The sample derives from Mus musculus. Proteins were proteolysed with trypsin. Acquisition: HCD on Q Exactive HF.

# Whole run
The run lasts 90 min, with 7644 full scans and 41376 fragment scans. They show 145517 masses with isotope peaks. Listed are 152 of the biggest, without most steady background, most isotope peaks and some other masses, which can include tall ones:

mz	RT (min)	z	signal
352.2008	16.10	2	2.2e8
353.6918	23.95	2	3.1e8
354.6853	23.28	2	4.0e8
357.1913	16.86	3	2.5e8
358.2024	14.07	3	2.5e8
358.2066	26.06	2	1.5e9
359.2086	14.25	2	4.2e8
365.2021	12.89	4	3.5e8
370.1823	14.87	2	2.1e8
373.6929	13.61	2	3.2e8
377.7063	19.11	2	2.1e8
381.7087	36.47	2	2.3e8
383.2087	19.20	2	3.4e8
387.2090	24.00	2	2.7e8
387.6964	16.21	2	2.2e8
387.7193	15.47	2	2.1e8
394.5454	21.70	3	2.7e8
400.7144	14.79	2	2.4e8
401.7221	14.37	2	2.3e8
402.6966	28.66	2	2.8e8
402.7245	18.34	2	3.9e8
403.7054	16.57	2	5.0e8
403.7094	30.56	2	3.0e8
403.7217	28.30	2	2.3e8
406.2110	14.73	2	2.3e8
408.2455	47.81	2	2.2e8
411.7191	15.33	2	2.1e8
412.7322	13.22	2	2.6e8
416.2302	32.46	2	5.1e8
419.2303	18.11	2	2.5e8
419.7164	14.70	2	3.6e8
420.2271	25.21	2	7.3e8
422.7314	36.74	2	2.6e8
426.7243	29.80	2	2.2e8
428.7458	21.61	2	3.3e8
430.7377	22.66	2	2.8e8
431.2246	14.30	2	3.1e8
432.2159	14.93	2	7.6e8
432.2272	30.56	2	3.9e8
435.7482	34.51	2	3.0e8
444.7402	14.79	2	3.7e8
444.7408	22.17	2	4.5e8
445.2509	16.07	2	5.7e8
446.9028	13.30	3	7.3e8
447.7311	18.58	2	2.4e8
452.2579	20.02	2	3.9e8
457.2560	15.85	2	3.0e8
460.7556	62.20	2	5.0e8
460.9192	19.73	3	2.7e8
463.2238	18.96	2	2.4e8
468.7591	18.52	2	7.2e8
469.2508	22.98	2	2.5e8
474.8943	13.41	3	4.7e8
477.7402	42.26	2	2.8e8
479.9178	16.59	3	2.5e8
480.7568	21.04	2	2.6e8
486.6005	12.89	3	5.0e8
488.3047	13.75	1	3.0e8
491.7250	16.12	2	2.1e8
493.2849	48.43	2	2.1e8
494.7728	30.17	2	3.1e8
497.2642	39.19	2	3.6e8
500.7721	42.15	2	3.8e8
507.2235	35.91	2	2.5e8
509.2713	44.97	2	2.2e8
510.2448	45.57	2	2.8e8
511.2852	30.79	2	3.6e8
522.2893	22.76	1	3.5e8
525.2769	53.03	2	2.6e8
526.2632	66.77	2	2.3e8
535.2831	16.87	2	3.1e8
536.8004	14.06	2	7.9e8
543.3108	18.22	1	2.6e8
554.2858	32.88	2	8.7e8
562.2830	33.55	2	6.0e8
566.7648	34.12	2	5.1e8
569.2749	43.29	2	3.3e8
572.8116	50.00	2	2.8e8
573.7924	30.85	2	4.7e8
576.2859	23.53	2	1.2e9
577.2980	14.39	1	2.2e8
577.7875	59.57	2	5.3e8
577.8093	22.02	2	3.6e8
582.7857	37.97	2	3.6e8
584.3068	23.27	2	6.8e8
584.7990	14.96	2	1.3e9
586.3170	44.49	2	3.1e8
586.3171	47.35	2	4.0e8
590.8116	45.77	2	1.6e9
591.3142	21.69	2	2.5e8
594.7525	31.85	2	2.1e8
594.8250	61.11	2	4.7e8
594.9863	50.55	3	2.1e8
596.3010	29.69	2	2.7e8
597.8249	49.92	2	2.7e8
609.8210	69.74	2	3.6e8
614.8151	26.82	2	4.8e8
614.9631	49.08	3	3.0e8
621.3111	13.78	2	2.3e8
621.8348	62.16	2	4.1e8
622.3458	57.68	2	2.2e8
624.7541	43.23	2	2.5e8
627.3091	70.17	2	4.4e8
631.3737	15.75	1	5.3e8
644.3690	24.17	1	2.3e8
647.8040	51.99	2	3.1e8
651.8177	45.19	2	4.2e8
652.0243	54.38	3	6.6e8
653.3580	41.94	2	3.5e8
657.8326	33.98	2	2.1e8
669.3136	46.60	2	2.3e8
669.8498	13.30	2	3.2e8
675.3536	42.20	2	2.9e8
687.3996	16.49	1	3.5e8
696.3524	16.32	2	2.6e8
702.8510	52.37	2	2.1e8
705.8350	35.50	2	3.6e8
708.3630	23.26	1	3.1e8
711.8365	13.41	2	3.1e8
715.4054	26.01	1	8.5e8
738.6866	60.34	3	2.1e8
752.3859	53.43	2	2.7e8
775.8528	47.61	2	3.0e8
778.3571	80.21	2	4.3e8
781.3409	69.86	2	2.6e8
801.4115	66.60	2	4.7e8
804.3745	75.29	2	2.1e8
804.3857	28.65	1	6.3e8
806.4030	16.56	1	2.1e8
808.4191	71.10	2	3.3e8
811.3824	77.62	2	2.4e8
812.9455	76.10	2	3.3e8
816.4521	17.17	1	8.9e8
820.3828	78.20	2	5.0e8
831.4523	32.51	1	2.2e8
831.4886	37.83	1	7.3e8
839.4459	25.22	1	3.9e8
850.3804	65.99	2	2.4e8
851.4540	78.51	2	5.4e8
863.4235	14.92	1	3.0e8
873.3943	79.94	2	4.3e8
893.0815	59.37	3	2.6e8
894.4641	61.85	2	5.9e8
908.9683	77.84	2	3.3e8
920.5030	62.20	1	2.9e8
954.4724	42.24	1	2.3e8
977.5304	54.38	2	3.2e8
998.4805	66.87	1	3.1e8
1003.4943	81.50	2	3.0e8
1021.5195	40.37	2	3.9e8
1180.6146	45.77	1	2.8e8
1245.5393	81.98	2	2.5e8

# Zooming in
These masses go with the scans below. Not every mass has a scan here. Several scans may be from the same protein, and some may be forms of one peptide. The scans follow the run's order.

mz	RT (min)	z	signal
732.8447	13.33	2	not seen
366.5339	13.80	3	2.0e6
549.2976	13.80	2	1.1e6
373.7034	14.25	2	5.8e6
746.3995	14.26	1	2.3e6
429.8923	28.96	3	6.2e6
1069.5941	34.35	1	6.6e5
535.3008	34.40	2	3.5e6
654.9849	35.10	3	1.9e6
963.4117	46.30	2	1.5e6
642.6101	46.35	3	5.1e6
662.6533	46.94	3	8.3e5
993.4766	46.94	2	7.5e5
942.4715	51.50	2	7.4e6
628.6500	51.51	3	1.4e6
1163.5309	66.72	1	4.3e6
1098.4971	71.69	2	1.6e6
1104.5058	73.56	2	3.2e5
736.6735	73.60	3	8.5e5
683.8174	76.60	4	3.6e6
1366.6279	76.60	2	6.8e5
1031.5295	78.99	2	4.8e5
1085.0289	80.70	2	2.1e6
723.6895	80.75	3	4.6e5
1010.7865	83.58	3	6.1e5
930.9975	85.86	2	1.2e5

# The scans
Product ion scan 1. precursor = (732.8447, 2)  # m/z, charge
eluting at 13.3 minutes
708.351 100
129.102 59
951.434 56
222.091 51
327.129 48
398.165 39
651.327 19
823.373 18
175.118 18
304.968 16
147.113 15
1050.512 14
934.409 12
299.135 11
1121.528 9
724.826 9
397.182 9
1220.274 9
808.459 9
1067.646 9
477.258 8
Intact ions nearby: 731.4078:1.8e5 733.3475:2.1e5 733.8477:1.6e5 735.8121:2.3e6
Interpreted peaks:
- 175.118: y1
- 327.129: b4-NH3
- 397.182: b5-H2O
- 398.165: b5-NH3
- 651.327: y6
- 708.351: y7
- 823.373: y8
- 934.409: y9-NH3
- 951.434: y9
- 1050.512: y10
- 1121.528: y11
Candidates, best first:
* QGSAAVQN(deam)GPAGHNR, 99%

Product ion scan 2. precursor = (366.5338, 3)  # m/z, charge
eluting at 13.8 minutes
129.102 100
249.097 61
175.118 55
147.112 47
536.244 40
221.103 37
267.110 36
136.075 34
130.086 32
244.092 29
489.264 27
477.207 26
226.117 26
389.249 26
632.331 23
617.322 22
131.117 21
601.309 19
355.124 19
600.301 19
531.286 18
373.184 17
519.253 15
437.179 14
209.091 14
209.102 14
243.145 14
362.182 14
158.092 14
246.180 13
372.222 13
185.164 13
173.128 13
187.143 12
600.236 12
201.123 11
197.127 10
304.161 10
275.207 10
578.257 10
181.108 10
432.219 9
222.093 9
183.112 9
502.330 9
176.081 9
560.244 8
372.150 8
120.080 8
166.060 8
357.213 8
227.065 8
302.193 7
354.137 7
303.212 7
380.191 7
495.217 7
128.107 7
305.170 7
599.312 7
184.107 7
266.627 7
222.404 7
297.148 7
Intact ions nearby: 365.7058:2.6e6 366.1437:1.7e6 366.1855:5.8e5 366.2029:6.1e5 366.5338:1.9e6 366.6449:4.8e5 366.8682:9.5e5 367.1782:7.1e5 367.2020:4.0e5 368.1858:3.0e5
Interpreted peaks:
- 129.102: y1-H2O
- 130.086: y1-NH3
- 147.112: y1
- 249.097: b2-H2O
- 267.110: b2
- 275.207: y2
- 302.193: y5 2+
- 362.182: b3-H2O
- 372.222: y3-NH3
- 380.191: b3
- 389.249: y3
- 477.207: b4-H2O
- 495.217: b4
- 502.330: y4
- 578.257: b5-H2O
Candidates, best first:
* EHLDTLNKK, 99%

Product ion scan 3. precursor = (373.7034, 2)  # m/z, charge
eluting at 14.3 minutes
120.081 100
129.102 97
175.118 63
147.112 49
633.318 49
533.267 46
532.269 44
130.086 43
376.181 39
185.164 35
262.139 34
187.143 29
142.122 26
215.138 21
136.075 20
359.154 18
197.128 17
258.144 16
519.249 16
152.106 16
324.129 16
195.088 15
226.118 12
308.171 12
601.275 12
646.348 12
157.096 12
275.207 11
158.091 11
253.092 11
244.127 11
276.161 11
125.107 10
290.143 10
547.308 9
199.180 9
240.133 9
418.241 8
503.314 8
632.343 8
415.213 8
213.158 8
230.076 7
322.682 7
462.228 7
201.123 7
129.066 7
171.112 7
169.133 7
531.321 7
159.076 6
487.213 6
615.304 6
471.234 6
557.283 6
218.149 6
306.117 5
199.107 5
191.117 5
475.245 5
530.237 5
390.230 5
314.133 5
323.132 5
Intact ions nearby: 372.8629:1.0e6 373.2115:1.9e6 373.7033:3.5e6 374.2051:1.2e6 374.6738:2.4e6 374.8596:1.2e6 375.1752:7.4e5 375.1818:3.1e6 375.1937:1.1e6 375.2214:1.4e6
Interpreted peaks:
- 129.102: y1-H2O
- 130.086: y1-NH3
- 147.112: y1
- 187.143: a2
- 197.128: b2-H2O
- 215.138: b2
- 240.133: internal-TGV-H2O
- 244.127: y2-H2O
- 258.144: internal-TGV
- 262.139: y2
- 359.154: y3-NH3
- 376.181: y3
- 475.245: y4
- 532.269: y5
- 615.304: y6-H2O
- 633.318: y6
Candidates, best first:
* LTGVNDK, 99%

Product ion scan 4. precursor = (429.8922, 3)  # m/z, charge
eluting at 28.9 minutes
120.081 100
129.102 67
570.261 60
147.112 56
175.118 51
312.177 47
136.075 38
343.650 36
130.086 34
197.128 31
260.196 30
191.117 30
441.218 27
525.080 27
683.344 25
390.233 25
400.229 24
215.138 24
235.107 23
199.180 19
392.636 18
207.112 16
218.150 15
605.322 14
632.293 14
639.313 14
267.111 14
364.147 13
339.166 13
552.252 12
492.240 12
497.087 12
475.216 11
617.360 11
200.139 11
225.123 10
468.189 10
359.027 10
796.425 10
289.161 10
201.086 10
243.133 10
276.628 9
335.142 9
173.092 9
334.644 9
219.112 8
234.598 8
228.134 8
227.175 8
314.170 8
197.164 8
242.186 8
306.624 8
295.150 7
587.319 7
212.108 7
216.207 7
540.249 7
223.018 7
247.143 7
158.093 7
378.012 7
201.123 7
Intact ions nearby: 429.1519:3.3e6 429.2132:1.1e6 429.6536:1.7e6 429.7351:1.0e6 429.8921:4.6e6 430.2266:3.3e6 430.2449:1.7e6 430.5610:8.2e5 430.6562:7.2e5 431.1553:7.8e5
Interpreted peaks:
- 136.075: imm(Y)
- 158.093: y1-NH3
- 175.118: y1
- 212.108: y3-H2O 2+
- 276.628: y4-H2O 2+
- 295.150: y2-NH3
- 312.177: y2
- 314.170: internal-AEL
- 364.147: internal-YAE
- 441.218: y3
- 475.216: b4-NH3
- 492.240: b4
- 552.252: y4-H2O
- 570.261: y4
- 587.319: b5-H2O
- 605.322: b5
- 683.344: y5
- 796.425: y6
Candidates, best first:
* KYAELLEEHR, 99%

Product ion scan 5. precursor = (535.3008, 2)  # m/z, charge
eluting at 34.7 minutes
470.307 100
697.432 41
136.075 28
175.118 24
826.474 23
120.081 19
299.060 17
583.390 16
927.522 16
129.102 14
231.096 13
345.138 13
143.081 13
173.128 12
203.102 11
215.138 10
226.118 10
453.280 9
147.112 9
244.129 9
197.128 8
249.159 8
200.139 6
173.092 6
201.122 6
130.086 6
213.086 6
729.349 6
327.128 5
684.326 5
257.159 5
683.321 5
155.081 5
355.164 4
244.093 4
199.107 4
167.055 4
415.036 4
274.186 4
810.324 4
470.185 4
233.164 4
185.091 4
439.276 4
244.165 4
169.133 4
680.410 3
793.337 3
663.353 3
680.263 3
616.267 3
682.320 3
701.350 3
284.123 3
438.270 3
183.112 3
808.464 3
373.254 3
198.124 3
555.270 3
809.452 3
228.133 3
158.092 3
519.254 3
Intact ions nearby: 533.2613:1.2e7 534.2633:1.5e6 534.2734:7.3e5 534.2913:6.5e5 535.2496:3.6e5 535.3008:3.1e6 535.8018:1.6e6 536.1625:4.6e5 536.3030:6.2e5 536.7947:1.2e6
Interpreted peaks:
- 143.081: b2
- 155.081: internal-AT-H2O
- 158.092: y1-NH3
- 169.133: internal-PV-CO
- 173.092: internal-AT
- 175.118: y1
- 197.128: internal-PV
- 200.139: internal-NI-CO
- 203.102: internal-TE-CO
- 213.086: internal-TE-H2O
- 226.118: b3-H2O
- 228.133: internal-NI
- 231.096: internal-TE
- 244.093: internal-EN
- 244.129: b3
- 257.159: y2-NH3
- 274.186: y2
- 327.128: internal-TEN-H2O
- 345.138: internal-TEN
- 373.254: y3
- 453.280: y4-NH3
- 470.185: b5-NH3
- 470.307: y4
- 583.390: y5
- 680.410: y6-NH3
- 697.432: y6
- 808.464: y7-H2O
- 809.452: y7-NH3
- 826.474: y7
- 927.522: y8
Candidates, best first:
* AATENIPVVR, 99%

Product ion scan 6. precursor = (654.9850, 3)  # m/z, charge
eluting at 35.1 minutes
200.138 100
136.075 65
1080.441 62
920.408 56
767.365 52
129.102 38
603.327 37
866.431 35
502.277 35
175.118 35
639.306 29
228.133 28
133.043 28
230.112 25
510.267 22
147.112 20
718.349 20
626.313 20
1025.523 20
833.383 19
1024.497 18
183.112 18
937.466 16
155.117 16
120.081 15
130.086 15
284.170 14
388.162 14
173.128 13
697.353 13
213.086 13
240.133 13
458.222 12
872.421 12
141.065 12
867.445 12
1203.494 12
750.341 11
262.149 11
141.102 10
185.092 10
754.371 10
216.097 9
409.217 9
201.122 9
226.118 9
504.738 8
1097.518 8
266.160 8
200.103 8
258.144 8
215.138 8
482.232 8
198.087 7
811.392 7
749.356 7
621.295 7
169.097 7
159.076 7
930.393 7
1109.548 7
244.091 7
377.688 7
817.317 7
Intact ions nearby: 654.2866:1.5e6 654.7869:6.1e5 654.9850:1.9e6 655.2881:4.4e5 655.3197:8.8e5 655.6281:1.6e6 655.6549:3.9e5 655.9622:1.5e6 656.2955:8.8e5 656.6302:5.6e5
Interpreted peaks:
- 120.081: imm(F)
- 175.118: y1
- 185.092: b3-H2O 2+
- 200.103: internal-AAG
- 240.133: b2-H2O
- 258.144: b2
- 262.149: y2
- 377.688: b8 2+
- 409.217: y3
- 458.222: b4
- 482.232: internal-PAAGGQ
- 504.738: b11-H2O 2+
- 510.267: y4
- 621.295: y5-H2O
- 626.313: b6
- 639.306: y5
- 697.353: b7
- 718.349: b15-H2O 2+
- 749.356: y6-H2O
- 750.341: y6-NH3
- 754.371: b8
- 767.365: y6
- 811.392: b9
- 866.431: y7
- 937.466: y8
- 1024.497: y9
- 1097.518: b12
Candidates, best first:
* KEEAPAAGGQSAVQETFSR, 99%
Probable co-eluting peptide: NLC(cam)SDDTPMVR/2 at m/z 654.29, with b2 228.133, b3 388.162, y4 502.277, y5 603.327, y7 833.383, y8 920.408, y9 1080.441

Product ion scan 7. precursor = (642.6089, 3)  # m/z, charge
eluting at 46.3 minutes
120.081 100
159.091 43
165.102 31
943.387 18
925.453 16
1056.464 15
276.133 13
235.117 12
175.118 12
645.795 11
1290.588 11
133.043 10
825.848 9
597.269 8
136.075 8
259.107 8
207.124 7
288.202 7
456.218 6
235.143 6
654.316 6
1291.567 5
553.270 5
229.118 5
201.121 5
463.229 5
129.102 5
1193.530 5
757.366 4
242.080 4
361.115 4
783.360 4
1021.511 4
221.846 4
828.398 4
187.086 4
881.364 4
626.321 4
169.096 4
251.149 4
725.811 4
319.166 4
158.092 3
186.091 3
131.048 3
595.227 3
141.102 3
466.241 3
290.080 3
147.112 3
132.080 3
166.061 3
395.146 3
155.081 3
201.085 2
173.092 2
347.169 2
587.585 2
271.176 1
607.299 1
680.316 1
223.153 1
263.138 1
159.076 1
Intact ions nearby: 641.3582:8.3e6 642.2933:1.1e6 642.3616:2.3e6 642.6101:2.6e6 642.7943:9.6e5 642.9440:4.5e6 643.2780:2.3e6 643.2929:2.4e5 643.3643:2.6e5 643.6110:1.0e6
Interpreted peaks:
- 120.081: imm(F)
- 133.043: imm(C(cam))
- 158.092: y1-NH3
- 173.092: internal-AE-CO
- 175.118: y1
- 201.085: internal-AE
- 207.124: internal-PH-CO
- 223.153: internal-HL-CO
- 235.117: internal-PH
- 251.149: internal-HL
- 259.107: b2-NH3
- 276.133: b2
- 290.080: internal-EC(cam)
- 319.166: y3
- 347.169: b3
- 361.115: internal-AEC(cam)
- 395.146: internal-C(cam)PH
- 466.241: y4
- 553.270: y5
- 597.269: y10 2+
- 645.795: y11 2+
- 654.316: y6
- 725.811: y12 2+
- 783.360: y7
- 825.848: y14 2+
- 881.364: y15-NH3 2+
- 943.387: y8
- 1056.464: y9
- 1193.530: y10
- 1290.588: y11
Candidates, best first:
* FQAEC(cam)PHLC(cam)ETSFSGR, 99%

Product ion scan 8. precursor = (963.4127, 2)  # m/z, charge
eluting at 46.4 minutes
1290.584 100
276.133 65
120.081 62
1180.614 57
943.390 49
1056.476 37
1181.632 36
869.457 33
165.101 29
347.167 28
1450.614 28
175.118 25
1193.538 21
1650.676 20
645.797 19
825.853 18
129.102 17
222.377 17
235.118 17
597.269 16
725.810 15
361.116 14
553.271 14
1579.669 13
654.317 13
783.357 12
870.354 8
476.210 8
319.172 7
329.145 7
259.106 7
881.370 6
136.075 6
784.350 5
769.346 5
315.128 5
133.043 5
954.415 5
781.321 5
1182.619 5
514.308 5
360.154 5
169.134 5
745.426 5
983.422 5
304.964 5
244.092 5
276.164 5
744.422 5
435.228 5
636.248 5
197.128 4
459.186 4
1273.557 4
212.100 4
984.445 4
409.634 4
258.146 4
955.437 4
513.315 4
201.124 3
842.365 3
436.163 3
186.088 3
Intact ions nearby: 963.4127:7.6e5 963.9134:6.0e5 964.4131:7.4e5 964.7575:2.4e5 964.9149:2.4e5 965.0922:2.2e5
Same neutral mass as scan 7, at another charge and at about the same time. Shared peaks include that scan's y8, y9, y10, y10 2+, y11, y11 2+, y12 2+ and y14 2+.
Interpreted peaks:
- 120.081: imm(F)
- 133.043: imm(C(cam))
- 175.118: y1
- 235.118: internal-PH
- 259.106: b2-NH3
- 276.133: b2
- 319.172: y3
- 329.145: internal-QAE
- 347.167: b3
- 361.116: internal-AEC(cam)
- 459.186: b4-NH3
- 476.210: b4
- 553.271: y5
- 597.269: y10 2+
- 636.248: b5
- 645.797: y11 2+
- 654.317: y6
- 725.810: y12 2+
- 781.321: y13-H2O 2+
- 783.357: y7
- 825.853: y14 2+
- 870.354: b7
- 881.370: y15-NH3 2+
- 943.390: y8
- 954.415: precursor-H2O 2+
- 955.437: a8
- 983.422: b8
- 1056.476: y9
- 1193.538: y10
- 1273.557: y11-NH3
- 1290.584: y11
- 1450.614: y12
- 1579.669: y13
- 1650.676: y14
Candidates, best first:
* FQAEC(cam)PHLC(cam)ETSFSGR, 99%

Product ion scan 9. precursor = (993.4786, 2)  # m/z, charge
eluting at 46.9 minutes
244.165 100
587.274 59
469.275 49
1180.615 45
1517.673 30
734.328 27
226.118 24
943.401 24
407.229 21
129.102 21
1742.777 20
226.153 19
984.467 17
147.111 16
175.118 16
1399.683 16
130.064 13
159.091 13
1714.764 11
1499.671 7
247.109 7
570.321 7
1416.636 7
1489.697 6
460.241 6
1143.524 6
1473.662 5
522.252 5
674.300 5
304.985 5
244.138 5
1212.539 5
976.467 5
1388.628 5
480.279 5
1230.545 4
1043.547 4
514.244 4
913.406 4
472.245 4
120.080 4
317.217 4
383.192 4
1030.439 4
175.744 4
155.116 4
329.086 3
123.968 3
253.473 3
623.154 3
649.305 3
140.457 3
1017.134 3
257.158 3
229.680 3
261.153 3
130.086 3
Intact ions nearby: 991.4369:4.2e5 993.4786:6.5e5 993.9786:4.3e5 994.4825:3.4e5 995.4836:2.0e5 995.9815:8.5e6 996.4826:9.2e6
Interpreted peaks:
- 129.102: y1-H2O
- 130.086: y1-NH3
- 147.111: y1
- 159.091: imm(W)
- 226.118: internal-PQ
- 226.153: y2-H2O
- 244.138: b2
- 244.165: y2
- 469.275: y4
- 472.245: b4
- 570.321: y5
- 587.274: b5
- 674.300: b6
- 943.401: b9
- 984.467: precursor-H2O 2+
- 1030.439: b10
- 1043.547: y9
- 1143.524: b11
- 1212.539: b12-H2O
- 1230.545: b12
- 1388.628: a13
- 1399.683: y13
- 1416.636: b13
- 1499.671: b14-H2O
- 1517.673: b14
- 1742.777: b16
Candidates, best first:
* RSEVDSPGDSLSWTPQPK, 99%

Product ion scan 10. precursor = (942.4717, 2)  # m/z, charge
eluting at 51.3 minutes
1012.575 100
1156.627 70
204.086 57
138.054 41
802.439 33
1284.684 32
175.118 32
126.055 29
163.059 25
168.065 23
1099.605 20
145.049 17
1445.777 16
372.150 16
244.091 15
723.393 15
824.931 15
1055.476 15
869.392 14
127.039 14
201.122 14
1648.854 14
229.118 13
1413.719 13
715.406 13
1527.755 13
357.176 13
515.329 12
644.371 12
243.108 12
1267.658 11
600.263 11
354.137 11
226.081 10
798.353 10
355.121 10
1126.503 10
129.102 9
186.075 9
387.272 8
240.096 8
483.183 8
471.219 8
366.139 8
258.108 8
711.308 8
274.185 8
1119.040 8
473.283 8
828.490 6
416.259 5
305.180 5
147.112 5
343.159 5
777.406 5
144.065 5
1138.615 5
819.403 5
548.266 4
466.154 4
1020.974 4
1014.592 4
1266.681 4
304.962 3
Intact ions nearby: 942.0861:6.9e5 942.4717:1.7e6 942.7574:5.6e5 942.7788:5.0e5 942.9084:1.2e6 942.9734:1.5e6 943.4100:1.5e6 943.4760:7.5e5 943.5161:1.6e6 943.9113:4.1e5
Interpreted peaks:
- 175.118: y1
- 201.122: a2
- 226.081: internal-NE-H2O
- 229.118: b2
- 240.096: internal-EQ-H2O
- 243.108: internal-QN
- 244.091: internal-NE
- 258.108: internal-EQ
- 274.185: y2
- 354.137: internal-EQN-H2O
- 357.176: b3
- 372.150: internal-EQN
- 387.272: y3
- 471.219: b4
- 515.329: y4
- 600.263: b5
- 644.371: y5
- 715.406: y6
- 802.439: y7
- 1012.575: y9
- 1099.605: y10
- 1138.615: y11-H2O
- 1156.627: y11
- 1266.681: y12-H2O
- 1267.658: y12-NH3
- 1284.684: y12
- 1413.719: y13
Candidates, best first:
* VEQNEQGSPLSAEQLVR, 99%
Probable co-eluting peptide: GQC(cam)GENLAWASYDQTGK/2 at m/z 942.91, with y1 147.112, y3 305.180, y5 548.266, y8 869.392, y9 1055.476

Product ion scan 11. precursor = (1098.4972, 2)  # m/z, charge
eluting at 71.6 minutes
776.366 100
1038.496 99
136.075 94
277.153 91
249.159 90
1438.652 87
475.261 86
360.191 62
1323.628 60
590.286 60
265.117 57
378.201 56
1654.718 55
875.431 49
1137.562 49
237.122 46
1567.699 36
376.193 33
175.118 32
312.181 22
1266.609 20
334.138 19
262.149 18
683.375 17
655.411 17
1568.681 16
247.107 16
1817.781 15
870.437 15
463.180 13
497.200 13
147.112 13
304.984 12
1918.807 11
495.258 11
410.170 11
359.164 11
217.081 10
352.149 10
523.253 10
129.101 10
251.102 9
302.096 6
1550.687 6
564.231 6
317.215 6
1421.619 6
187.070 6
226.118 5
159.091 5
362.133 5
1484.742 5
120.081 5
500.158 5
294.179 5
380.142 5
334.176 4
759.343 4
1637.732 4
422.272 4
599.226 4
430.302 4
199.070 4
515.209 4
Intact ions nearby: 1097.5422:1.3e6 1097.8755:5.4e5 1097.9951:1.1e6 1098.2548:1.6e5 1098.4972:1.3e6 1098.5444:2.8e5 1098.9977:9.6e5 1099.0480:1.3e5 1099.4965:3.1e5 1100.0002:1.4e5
Interpreted peaks:
- 136.075: imm(Y)
- 159.091: imm(W)
- 175.118: y1
- 187.070: internal-GE
- 199.070: internal-SE-H2O
- 217.081: internal-SE
- 237.122: internal-YT-CO
- 247.107: internal-YT-H2O
- 249.159: a2
- 251.102: internal-YS
- 262.149: y2
- 265.117: internal-YT
- 277.153: b2
- 302.096: internal-EN(deam)G
- 334.138: internal-TYS-H2O
- 352.149: internal-TYS
- 359.164: y3-NH3
- 360.191: b3-H2O
- 362.133: internal-YSE-H2O
- 376.193: y3
- 378.201: b3
- 380.142: internal-YSE
- 475.261: y4
- 515.209: internal-YTYS
- 523.253: b4-H2O
- 590.286: y5
- 759.343: y6-NH3
- 776.366: y6
- 875.431: y7
- 1038.496: y8
- 1137.562: y9
- 1266.609: y10
- 1323.628: y11
- 1421.619: y12-NH3
- 1438.652: y12
- 1567.699: y13
- 1654.718: y14
- 1817.781: y15
Candidates, best first:
* IYTYSEN(deam)GEVYVWDVNSR as its M+1 isotope, 90%

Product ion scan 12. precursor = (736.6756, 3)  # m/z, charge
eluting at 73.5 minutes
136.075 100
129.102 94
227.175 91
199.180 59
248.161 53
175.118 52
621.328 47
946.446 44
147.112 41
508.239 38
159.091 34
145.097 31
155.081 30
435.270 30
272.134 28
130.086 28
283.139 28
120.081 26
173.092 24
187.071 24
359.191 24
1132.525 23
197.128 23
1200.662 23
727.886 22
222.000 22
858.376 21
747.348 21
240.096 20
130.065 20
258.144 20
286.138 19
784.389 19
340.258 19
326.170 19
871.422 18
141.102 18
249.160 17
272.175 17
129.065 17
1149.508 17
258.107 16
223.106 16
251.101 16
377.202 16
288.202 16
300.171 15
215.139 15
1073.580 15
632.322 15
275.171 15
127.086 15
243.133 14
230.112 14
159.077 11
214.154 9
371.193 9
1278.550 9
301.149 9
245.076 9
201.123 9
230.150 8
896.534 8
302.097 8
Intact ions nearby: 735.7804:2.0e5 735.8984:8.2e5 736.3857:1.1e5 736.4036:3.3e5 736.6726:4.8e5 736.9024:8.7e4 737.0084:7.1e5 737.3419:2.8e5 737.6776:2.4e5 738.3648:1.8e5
Interpreted peaks:
- 129.102: y1-H2O
- 130.086: y1-NH3
- 136.075: imm(Y)
- 145.097: a2
- 147.112: y1
- 155.081: b2-H2O
- 173.092: b2
- 230.150: y2-H2O
- 248.161: y2
- 283.139: b3-H2O
- 301.149: b3
- 359.191: y3-H2O
- 371.193: internal-QLE
- 377.202: y3
- 508.239: y4
- 621.328: y5
- 784.389: y6
- 871.422: y7
- 1149.508: y9
- 1278.550: y10
Candidates, best first:
* ATQLEQMKEDYSYIMETK, 99%

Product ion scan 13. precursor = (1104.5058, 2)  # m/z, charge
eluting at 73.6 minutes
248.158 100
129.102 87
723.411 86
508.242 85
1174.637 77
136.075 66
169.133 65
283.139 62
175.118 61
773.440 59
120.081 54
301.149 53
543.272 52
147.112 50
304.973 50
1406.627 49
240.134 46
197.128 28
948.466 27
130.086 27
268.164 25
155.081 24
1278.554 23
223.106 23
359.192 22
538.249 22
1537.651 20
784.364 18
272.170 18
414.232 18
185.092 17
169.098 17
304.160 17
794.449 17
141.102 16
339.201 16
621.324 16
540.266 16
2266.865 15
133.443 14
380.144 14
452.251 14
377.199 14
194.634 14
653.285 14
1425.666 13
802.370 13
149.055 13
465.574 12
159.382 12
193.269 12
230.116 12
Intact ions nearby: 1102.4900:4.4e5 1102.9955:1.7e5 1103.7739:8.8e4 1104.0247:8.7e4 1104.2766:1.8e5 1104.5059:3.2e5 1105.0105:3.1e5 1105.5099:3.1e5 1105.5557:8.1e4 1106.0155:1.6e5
The same neutral mass as scan 12, in a different charge state and at about the same time. The peaks in common include that scan's b3, y1, y2, y3, y4, y5 and y10.
Interpreted peaks:
- 129.102: y1-H2O
- 130.086: y1-NH3
- 136.075: imm(Y)
- 147.112: y1
- 155.081: b2-H2O
- 248.158: y2
- 283.139: b3-H2O
- 301.149: b3
- 359.192: y3-H2O
- 377.199: y3
- 414.232: b4
- 508.242: y4
- 543.272: b5
- 621.324: y5
- 784.364: b7-H2O
- 802.370: b7
- 1278.554: y10
- 1406.627: y11
Candidates, best first:
* ATQLEQMKEDYSYIMETK, 99%

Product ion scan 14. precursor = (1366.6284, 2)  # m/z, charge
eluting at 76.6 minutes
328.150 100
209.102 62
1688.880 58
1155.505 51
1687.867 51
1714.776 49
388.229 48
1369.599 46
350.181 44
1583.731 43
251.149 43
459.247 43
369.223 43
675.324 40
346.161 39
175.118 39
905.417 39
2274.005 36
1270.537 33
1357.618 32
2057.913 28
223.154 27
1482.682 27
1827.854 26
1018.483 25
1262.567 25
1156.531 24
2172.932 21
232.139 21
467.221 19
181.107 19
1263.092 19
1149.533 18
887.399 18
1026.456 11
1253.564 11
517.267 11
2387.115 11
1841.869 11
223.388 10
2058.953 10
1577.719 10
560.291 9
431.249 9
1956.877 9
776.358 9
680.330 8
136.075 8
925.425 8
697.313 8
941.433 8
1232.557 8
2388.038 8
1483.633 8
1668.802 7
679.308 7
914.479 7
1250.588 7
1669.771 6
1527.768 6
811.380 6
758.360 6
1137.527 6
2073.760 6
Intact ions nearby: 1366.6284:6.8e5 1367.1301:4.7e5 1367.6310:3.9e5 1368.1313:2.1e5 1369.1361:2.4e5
Interpreted peaks:
- 136.075: imm(Y)
- 175.118: y1
- 181.107: a2
- 209.102: b2
- 223.154: internal-HL-CO
- 232.139: y2
- 251.149: internal-HL
- 328.150: b3-H2O
- 346.161: b3
- 388.229: y4
- 431.249: a4
- 459.247: b4
- 467.221: internal-HLTD
- 517.267: y5
- 560.291: b5
- 675.324: b6
- 680.330: y6
- 758.360: b7-H2O
- 776.358: b7
- 811.380: y7
- 887.399: b8-H2O
- 905.417: b8
- 925.425: y8
- 1018.483: b9
- 1026.456: y9
- 1137.527: y20 2+
- 1149.533: b10
- 1155.505: y10
- 1232.557: b11-H2O
- 1250.588: b11
- 1253.564: y22-H2O 2+
- 1262.567: y22 2+
- 1270.537: y11
- 1357.618: precursor-H2O 2+
- 1369.599: y12
- 1482.682: y13
- 1583.731: y14
- 1714.776: y15
- 1827.854: y16
- 1956.877: y17
- 2057.913: y18
- 2274.005: y20
- 2387.115: y21
Candidates, best first:
* HAHLTDTEIMTLVDETNMYEGVGR, 99%

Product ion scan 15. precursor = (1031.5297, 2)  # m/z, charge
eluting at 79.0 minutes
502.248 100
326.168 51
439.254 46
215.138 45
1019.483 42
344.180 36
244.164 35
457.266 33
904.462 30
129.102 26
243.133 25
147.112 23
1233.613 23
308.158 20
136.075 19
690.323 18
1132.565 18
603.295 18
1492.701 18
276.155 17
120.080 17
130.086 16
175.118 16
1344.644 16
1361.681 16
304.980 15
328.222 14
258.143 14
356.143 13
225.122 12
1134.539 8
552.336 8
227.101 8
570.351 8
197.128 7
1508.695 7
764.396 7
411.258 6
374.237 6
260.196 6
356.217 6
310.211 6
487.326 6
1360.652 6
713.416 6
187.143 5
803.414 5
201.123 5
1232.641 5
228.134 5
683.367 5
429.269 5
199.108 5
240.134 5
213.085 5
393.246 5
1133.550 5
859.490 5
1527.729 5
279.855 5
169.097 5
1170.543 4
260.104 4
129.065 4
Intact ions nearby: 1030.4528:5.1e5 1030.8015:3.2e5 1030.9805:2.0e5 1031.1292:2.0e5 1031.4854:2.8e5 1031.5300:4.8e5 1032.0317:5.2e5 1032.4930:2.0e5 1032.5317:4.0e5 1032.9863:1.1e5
Interpreted peaks:
- 129.102: y1-H2O
- 130.086: y1-NH3
- 147.112: y1
- 199.108: internal-TP
- 201.123: internal-LS
- 215.138: a2
- 225.122: b2-H2O
- 227.101: internal-PE
- 243.133: b2
- 258.143: y2-H2O
- 260.104: internal-MQ
- 276.155: y2
- 310.211: internal-ITL-H2O
- 326.168: b3-H2O
- 328.222: internal-ITL
- 344.180: b3
- 356.143: internal-PEE
- 429.269: a4
- 439.254: b4-H2O
- 457.266: b4
- 502.248: y4
- 552.336: b5-H2O
- 570.351: b5
- 603.295: y5
- 683.367: b6-H2O
- 690.323: y6
- 803.414: y7
- 904.462: y8
- 1019.483: y9
- 1132.565: y10
- 1233.613: y11
- 1344.644: y12-NH3
- 1361.681: y12
- 1492.701: y13
Candidates, best first:
* EITLLMQTLN(deam)TLSTPEEK, 99%

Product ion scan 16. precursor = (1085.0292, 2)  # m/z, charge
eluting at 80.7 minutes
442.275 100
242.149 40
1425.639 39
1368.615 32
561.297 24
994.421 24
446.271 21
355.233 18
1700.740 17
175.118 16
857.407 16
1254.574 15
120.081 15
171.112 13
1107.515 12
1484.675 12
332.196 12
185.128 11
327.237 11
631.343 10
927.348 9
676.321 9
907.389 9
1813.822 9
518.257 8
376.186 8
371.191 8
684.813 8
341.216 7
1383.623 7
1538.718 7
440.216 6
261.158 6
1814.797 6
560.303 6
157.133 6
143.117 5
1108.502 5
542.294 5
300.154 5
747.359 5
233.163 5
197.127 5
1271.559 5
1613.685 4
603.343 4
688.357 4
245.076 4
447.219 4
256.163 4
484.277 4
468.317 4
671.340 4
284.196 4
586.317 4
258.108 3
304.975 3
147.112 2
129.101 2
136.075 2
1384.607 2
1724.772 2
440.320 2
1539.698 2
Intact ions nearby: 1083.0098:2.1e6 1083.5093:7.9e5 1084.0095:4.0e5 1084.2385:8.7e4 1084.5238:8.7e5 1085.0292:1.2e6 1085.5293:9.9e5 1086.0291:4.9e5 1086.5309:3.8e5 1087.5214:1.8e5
Interpreted peaks:
- 120.081: imm(F)
- 143.117: internal-LG-CO
- 157.133: a2
- 171.112: internal-LG
- 175.118: y1
- 185.128: b2
- 233.163: internal-LF-CO
- 242.149: internal-ALG
- 261.158: internal-LF
- 300.154: internal-LDA
- 332.196: b3
- 376.186: internal-FLD
- 442.275: y4
- 447.219: internal-FLDA
- 542.294: b5-H2O
- 560.303: b5
- 603.343: a6
- 631.343: b6
- 671.340: y7
- 684.813: y14 2+
- 857.407: y9
- 1271.559: y13
- 1368.615: y14
- 1425.639: y15
- 1538.718: y16
- 1724.772: y18
Candidates, best first:
* ALFLDALGPPAMDGEGGDPGIR, 99%

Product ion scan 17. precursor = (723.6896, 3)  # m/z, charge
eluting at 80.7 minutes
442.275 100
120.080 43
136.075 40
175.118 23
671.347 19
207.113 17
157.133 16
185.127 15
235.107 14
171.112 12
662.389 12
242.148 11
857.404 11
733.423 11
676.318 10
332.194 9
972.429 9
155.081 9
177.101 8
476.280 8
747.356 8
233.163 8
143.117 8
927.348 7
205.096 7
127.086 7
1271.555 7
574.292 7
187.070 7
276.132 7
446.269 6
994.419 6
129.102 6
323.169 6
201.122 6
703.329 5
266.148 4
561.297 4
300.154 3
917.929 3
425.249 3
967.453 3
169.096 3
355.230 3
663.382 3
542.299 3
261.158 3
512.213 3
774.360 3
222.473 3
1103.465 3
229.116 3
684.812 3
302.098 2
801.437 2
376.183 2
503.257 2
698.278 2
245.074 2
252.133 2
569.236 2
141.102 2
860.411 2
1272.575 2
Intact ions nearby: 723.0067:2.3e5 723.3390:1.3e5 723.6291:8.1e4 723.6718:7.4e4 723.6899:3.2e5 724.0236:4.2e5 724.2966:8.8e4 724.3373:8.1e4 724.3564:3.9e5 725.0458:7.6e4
The same neutral mass as scan 16, at another charge and at about the same time. The peaks in common include scan 16's b2, b3, y1, y4, y7, y9, y13 and y14 2+.
Interpreted peaks:
- 120.080: imm(F)
- 127.086: internal-GP-CO
- 141.102: internal-PA-CO
- 143.117: internal-LG-CO
- 155.081: internal-GP
- 157.133: a2
- 169.096: internal-PA
- 171.112: internal-LG
- 175.118: y1
- 185.127: b2
- 187.070: internal-DA
- 201.122: internal-LD-CO
- 229.116: internal-LD
- 233.163: internal-LF-CO
- 242.148: internal-ALG
- 252.133: internal-GPP
- 261.158: internal-LF
- 266.148: internal-PPA
- 300.154: internal-LDA
- 302.098: internal-DGE
- 323.169: internal-GPPA
- 332.194: b3
- 376.183: internal-FLD
- 425.249: y4-NH3
- 442.275: y4
- 512.213: internal-PPAMD
- 542.299: b5-H2O
- 569.236: internal-PPAMDG
- 671.347: y7
- 684.812: y14 2+
- 801.437: b8
- 857.404: y9
- 972.429: y10
- 1103.465: y11
- 1271.555: y13
Candidates, best first:
* ALFLDALGPPAMDGEGGDPGIR, 90%

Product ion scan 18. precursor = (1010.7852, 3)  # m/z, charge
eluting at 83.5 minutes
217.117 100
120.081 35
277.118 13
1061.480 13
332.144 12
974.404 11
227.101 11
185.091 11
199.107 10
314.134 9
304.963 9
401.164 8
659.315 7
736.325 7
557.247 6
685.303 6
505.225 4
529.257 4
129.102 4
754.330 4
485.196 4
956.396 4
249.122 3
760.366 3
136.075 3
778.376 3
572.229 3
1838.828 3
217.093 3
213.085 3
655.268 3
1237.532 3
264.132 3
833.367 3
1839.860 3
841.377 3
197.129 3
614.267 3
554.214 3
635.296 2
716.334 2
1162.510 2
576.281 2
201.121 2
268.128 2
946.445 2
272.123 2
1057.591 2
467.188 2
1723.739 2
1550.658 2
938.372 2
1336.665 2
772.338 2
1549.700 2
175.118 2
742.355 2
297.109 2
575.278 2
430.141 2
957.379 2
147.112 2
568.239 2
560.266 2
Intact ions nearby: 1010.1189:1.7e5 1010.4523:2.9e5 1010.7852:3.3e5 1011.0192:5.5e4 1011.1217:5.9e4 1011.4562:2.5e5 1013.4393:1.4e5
Interpreted peaks:
- 120.081: imm(F)
- 185.091: internal-PS
- 199.107: y2-H2O
- 201.121: internal-TV
- 213.085: internal-DP
- 217.117: y2
- 227.101: internal-PE
- 249.122: internal-FT
- 272.123: internal-DGV
- 277.118: internal-FE
- 314.134: y3-H2O
- 332.144: y3
- 401.164: internal-PTSD
- 467.188: b6-H2O
- 485.196: b6
- 505.225: internal-FELD
- 554.214: b7-H2O
- 572.229: b7
- 576.281: internal-PPSFF
- 655.268: b8-H2O
- 754.330: b9-H2O
- 772.338: b9
- 956.396: b11-H2O
- 974.404: b11
- 1061.480: y10-H2O
- 1162.510: y11-H2O
- 1237.532: b14-H2O
Candidates, best first:
* GSGGPESTVSDPPSFFTTPTSDGVFELDPT as its M+2 isotope, 60%
* anything else, 40%

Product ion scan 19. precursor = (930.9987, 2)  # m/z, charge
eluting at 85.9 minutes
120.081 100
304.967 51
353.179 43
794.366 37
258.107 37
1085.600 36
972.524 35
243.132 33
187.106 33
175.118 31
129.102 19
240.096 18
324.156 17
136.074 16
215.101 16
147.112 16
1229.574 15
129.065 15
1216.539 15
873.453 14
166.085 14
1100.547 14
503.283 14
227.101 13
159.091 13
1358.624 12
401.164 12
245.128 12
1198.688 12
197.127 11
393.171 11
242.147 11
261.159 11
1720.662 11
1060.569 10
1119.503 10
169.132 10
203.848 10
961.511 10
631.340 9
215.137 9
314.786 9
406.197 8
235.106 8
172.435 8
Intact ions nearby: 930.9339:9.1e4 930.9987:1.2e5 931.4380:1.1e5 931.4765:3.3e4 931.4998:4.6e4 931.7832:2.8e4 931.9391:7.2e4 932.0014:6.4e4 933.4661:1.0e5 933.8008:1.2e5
Interpreted peaks:
- 129.102: y1-H2O
- 136.074: imm(Y)
- 147.112: y1
- 240.096: b2-H2O
- 258.107: b2
- 353.179: b3-H2O
- 406.197: internal-LEY
- 503.283: y4
- 631.340: y5
- 873.453: y7
- 972.524: y8
- 1085.600: y9
- 1100.547: b9-NH3
- 1198.688: y10
Candidates, best first:
* EQLEYIIVELQDQLK, 99%

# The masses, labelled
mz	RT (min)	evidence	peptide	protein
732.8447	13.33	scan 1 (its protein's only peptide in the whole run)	QGSAAVQN(deam)GPAGHNR	Rftn1 (rests on one peptide)
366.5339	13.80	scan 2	EHLDTLNKK	Smc6
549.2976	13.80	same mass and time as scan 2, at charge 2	EHLDTLNKK	Smc6
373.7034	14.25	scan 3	LTGVNDK	Gosr1
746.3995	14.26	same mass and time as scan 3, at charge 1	LTGVNDK	Gosr1
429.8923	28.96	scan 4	KYAELLEEHR	Txlna
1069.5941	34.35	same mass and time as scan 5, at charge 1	AATENIPVVR	Cdc73
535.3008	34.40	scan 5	AATENIPVVR	Cdc73
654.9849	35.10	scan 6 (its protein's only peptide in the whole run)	KEEAPAAGGQSAVQETFSR	Prdm2 (rests on one peptide)
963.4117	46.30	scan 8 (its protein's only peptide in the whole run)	FQAEC(cam)PHLC(cam)ETSFSGR	Dusp9 (rests on one peptide)
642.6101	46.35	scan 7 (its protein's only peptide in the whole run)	FQAEC(cam)PHLC(cam)ETSFSGR	Dusp9 (rests on one peptide)
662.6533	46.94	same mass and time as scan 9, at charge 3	RSEVDSPGDSLSWTPQPK	RIKEN cDNA 2900026A02 gene (A0A1B0GR85)
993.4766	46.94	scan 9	RSEVDSPGDSLSWTPQPK	RIKEN cDNA 2900026A02 gene (A0A1B0GR85)
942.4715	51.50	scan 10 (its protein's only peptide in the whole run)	VEQNEQGSPLSAEQLVR	Ung (rests on one peptide)
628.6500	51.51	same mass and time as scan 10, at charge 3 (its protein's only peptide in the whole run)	VEQNEQGSPLSAEQLVR	Ung (rests on one peptide)
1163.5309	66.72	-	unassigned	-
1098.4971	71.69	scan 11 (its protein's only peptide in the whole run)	IYTYSEN(deam)GEVYVWDVNSR as its M+1 isotope	Utp18 (rests on one peptide)
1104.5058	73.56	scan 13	ATQLEQMKEDYSYIMETK	Smc6
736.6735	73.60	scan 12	ATQLEQMKEDYSYIMETK	Smc6
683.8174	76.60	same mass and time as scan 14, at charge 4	HAHLTDTEIMTLVDETNMYEGVGR	Pfdn1
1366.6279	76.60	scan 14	HAHLTDTEIMTLVDETNMYEGVGR	Pfdn1
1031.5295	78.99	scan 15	EITLLMQTLN(deam)TLSTPEEK	Txlna
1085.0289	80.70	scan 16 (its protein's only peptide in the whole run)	ALFLDALGPPAMDGEGGDPGIR	Inha (rests on one peptide)
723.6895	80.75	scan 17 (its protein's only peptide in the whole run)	ALFLDALGPPAMDGEGGDPGIR	Inha (rests on one peptide)
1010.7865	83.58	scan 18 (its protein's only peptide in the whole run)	GSGGPESTVSDPPSFFTTPTSDGVFELDPT as its M+2 isotope (uncertain)	Dusp9, if the peptide is right (rests on one peptide)
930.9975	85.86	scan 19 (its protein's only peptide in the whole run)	EQLEYIIVELQDQLK	Rundc3b (rests on one peptide)

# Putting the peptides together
- Scans 2, 12 and 13: 2 peptides of Structural maintenance of chromosomes protein 6 (Smc6, Q924W5). These scans cover residues 219-236 and 830-838 of its 1097 residues.
- Scans 4 and 15: 2 peptides of Alpha-taxilin (Txlna, Q6PAM1). These scans cover residues 171-188 and 195-204 of its 554 residues.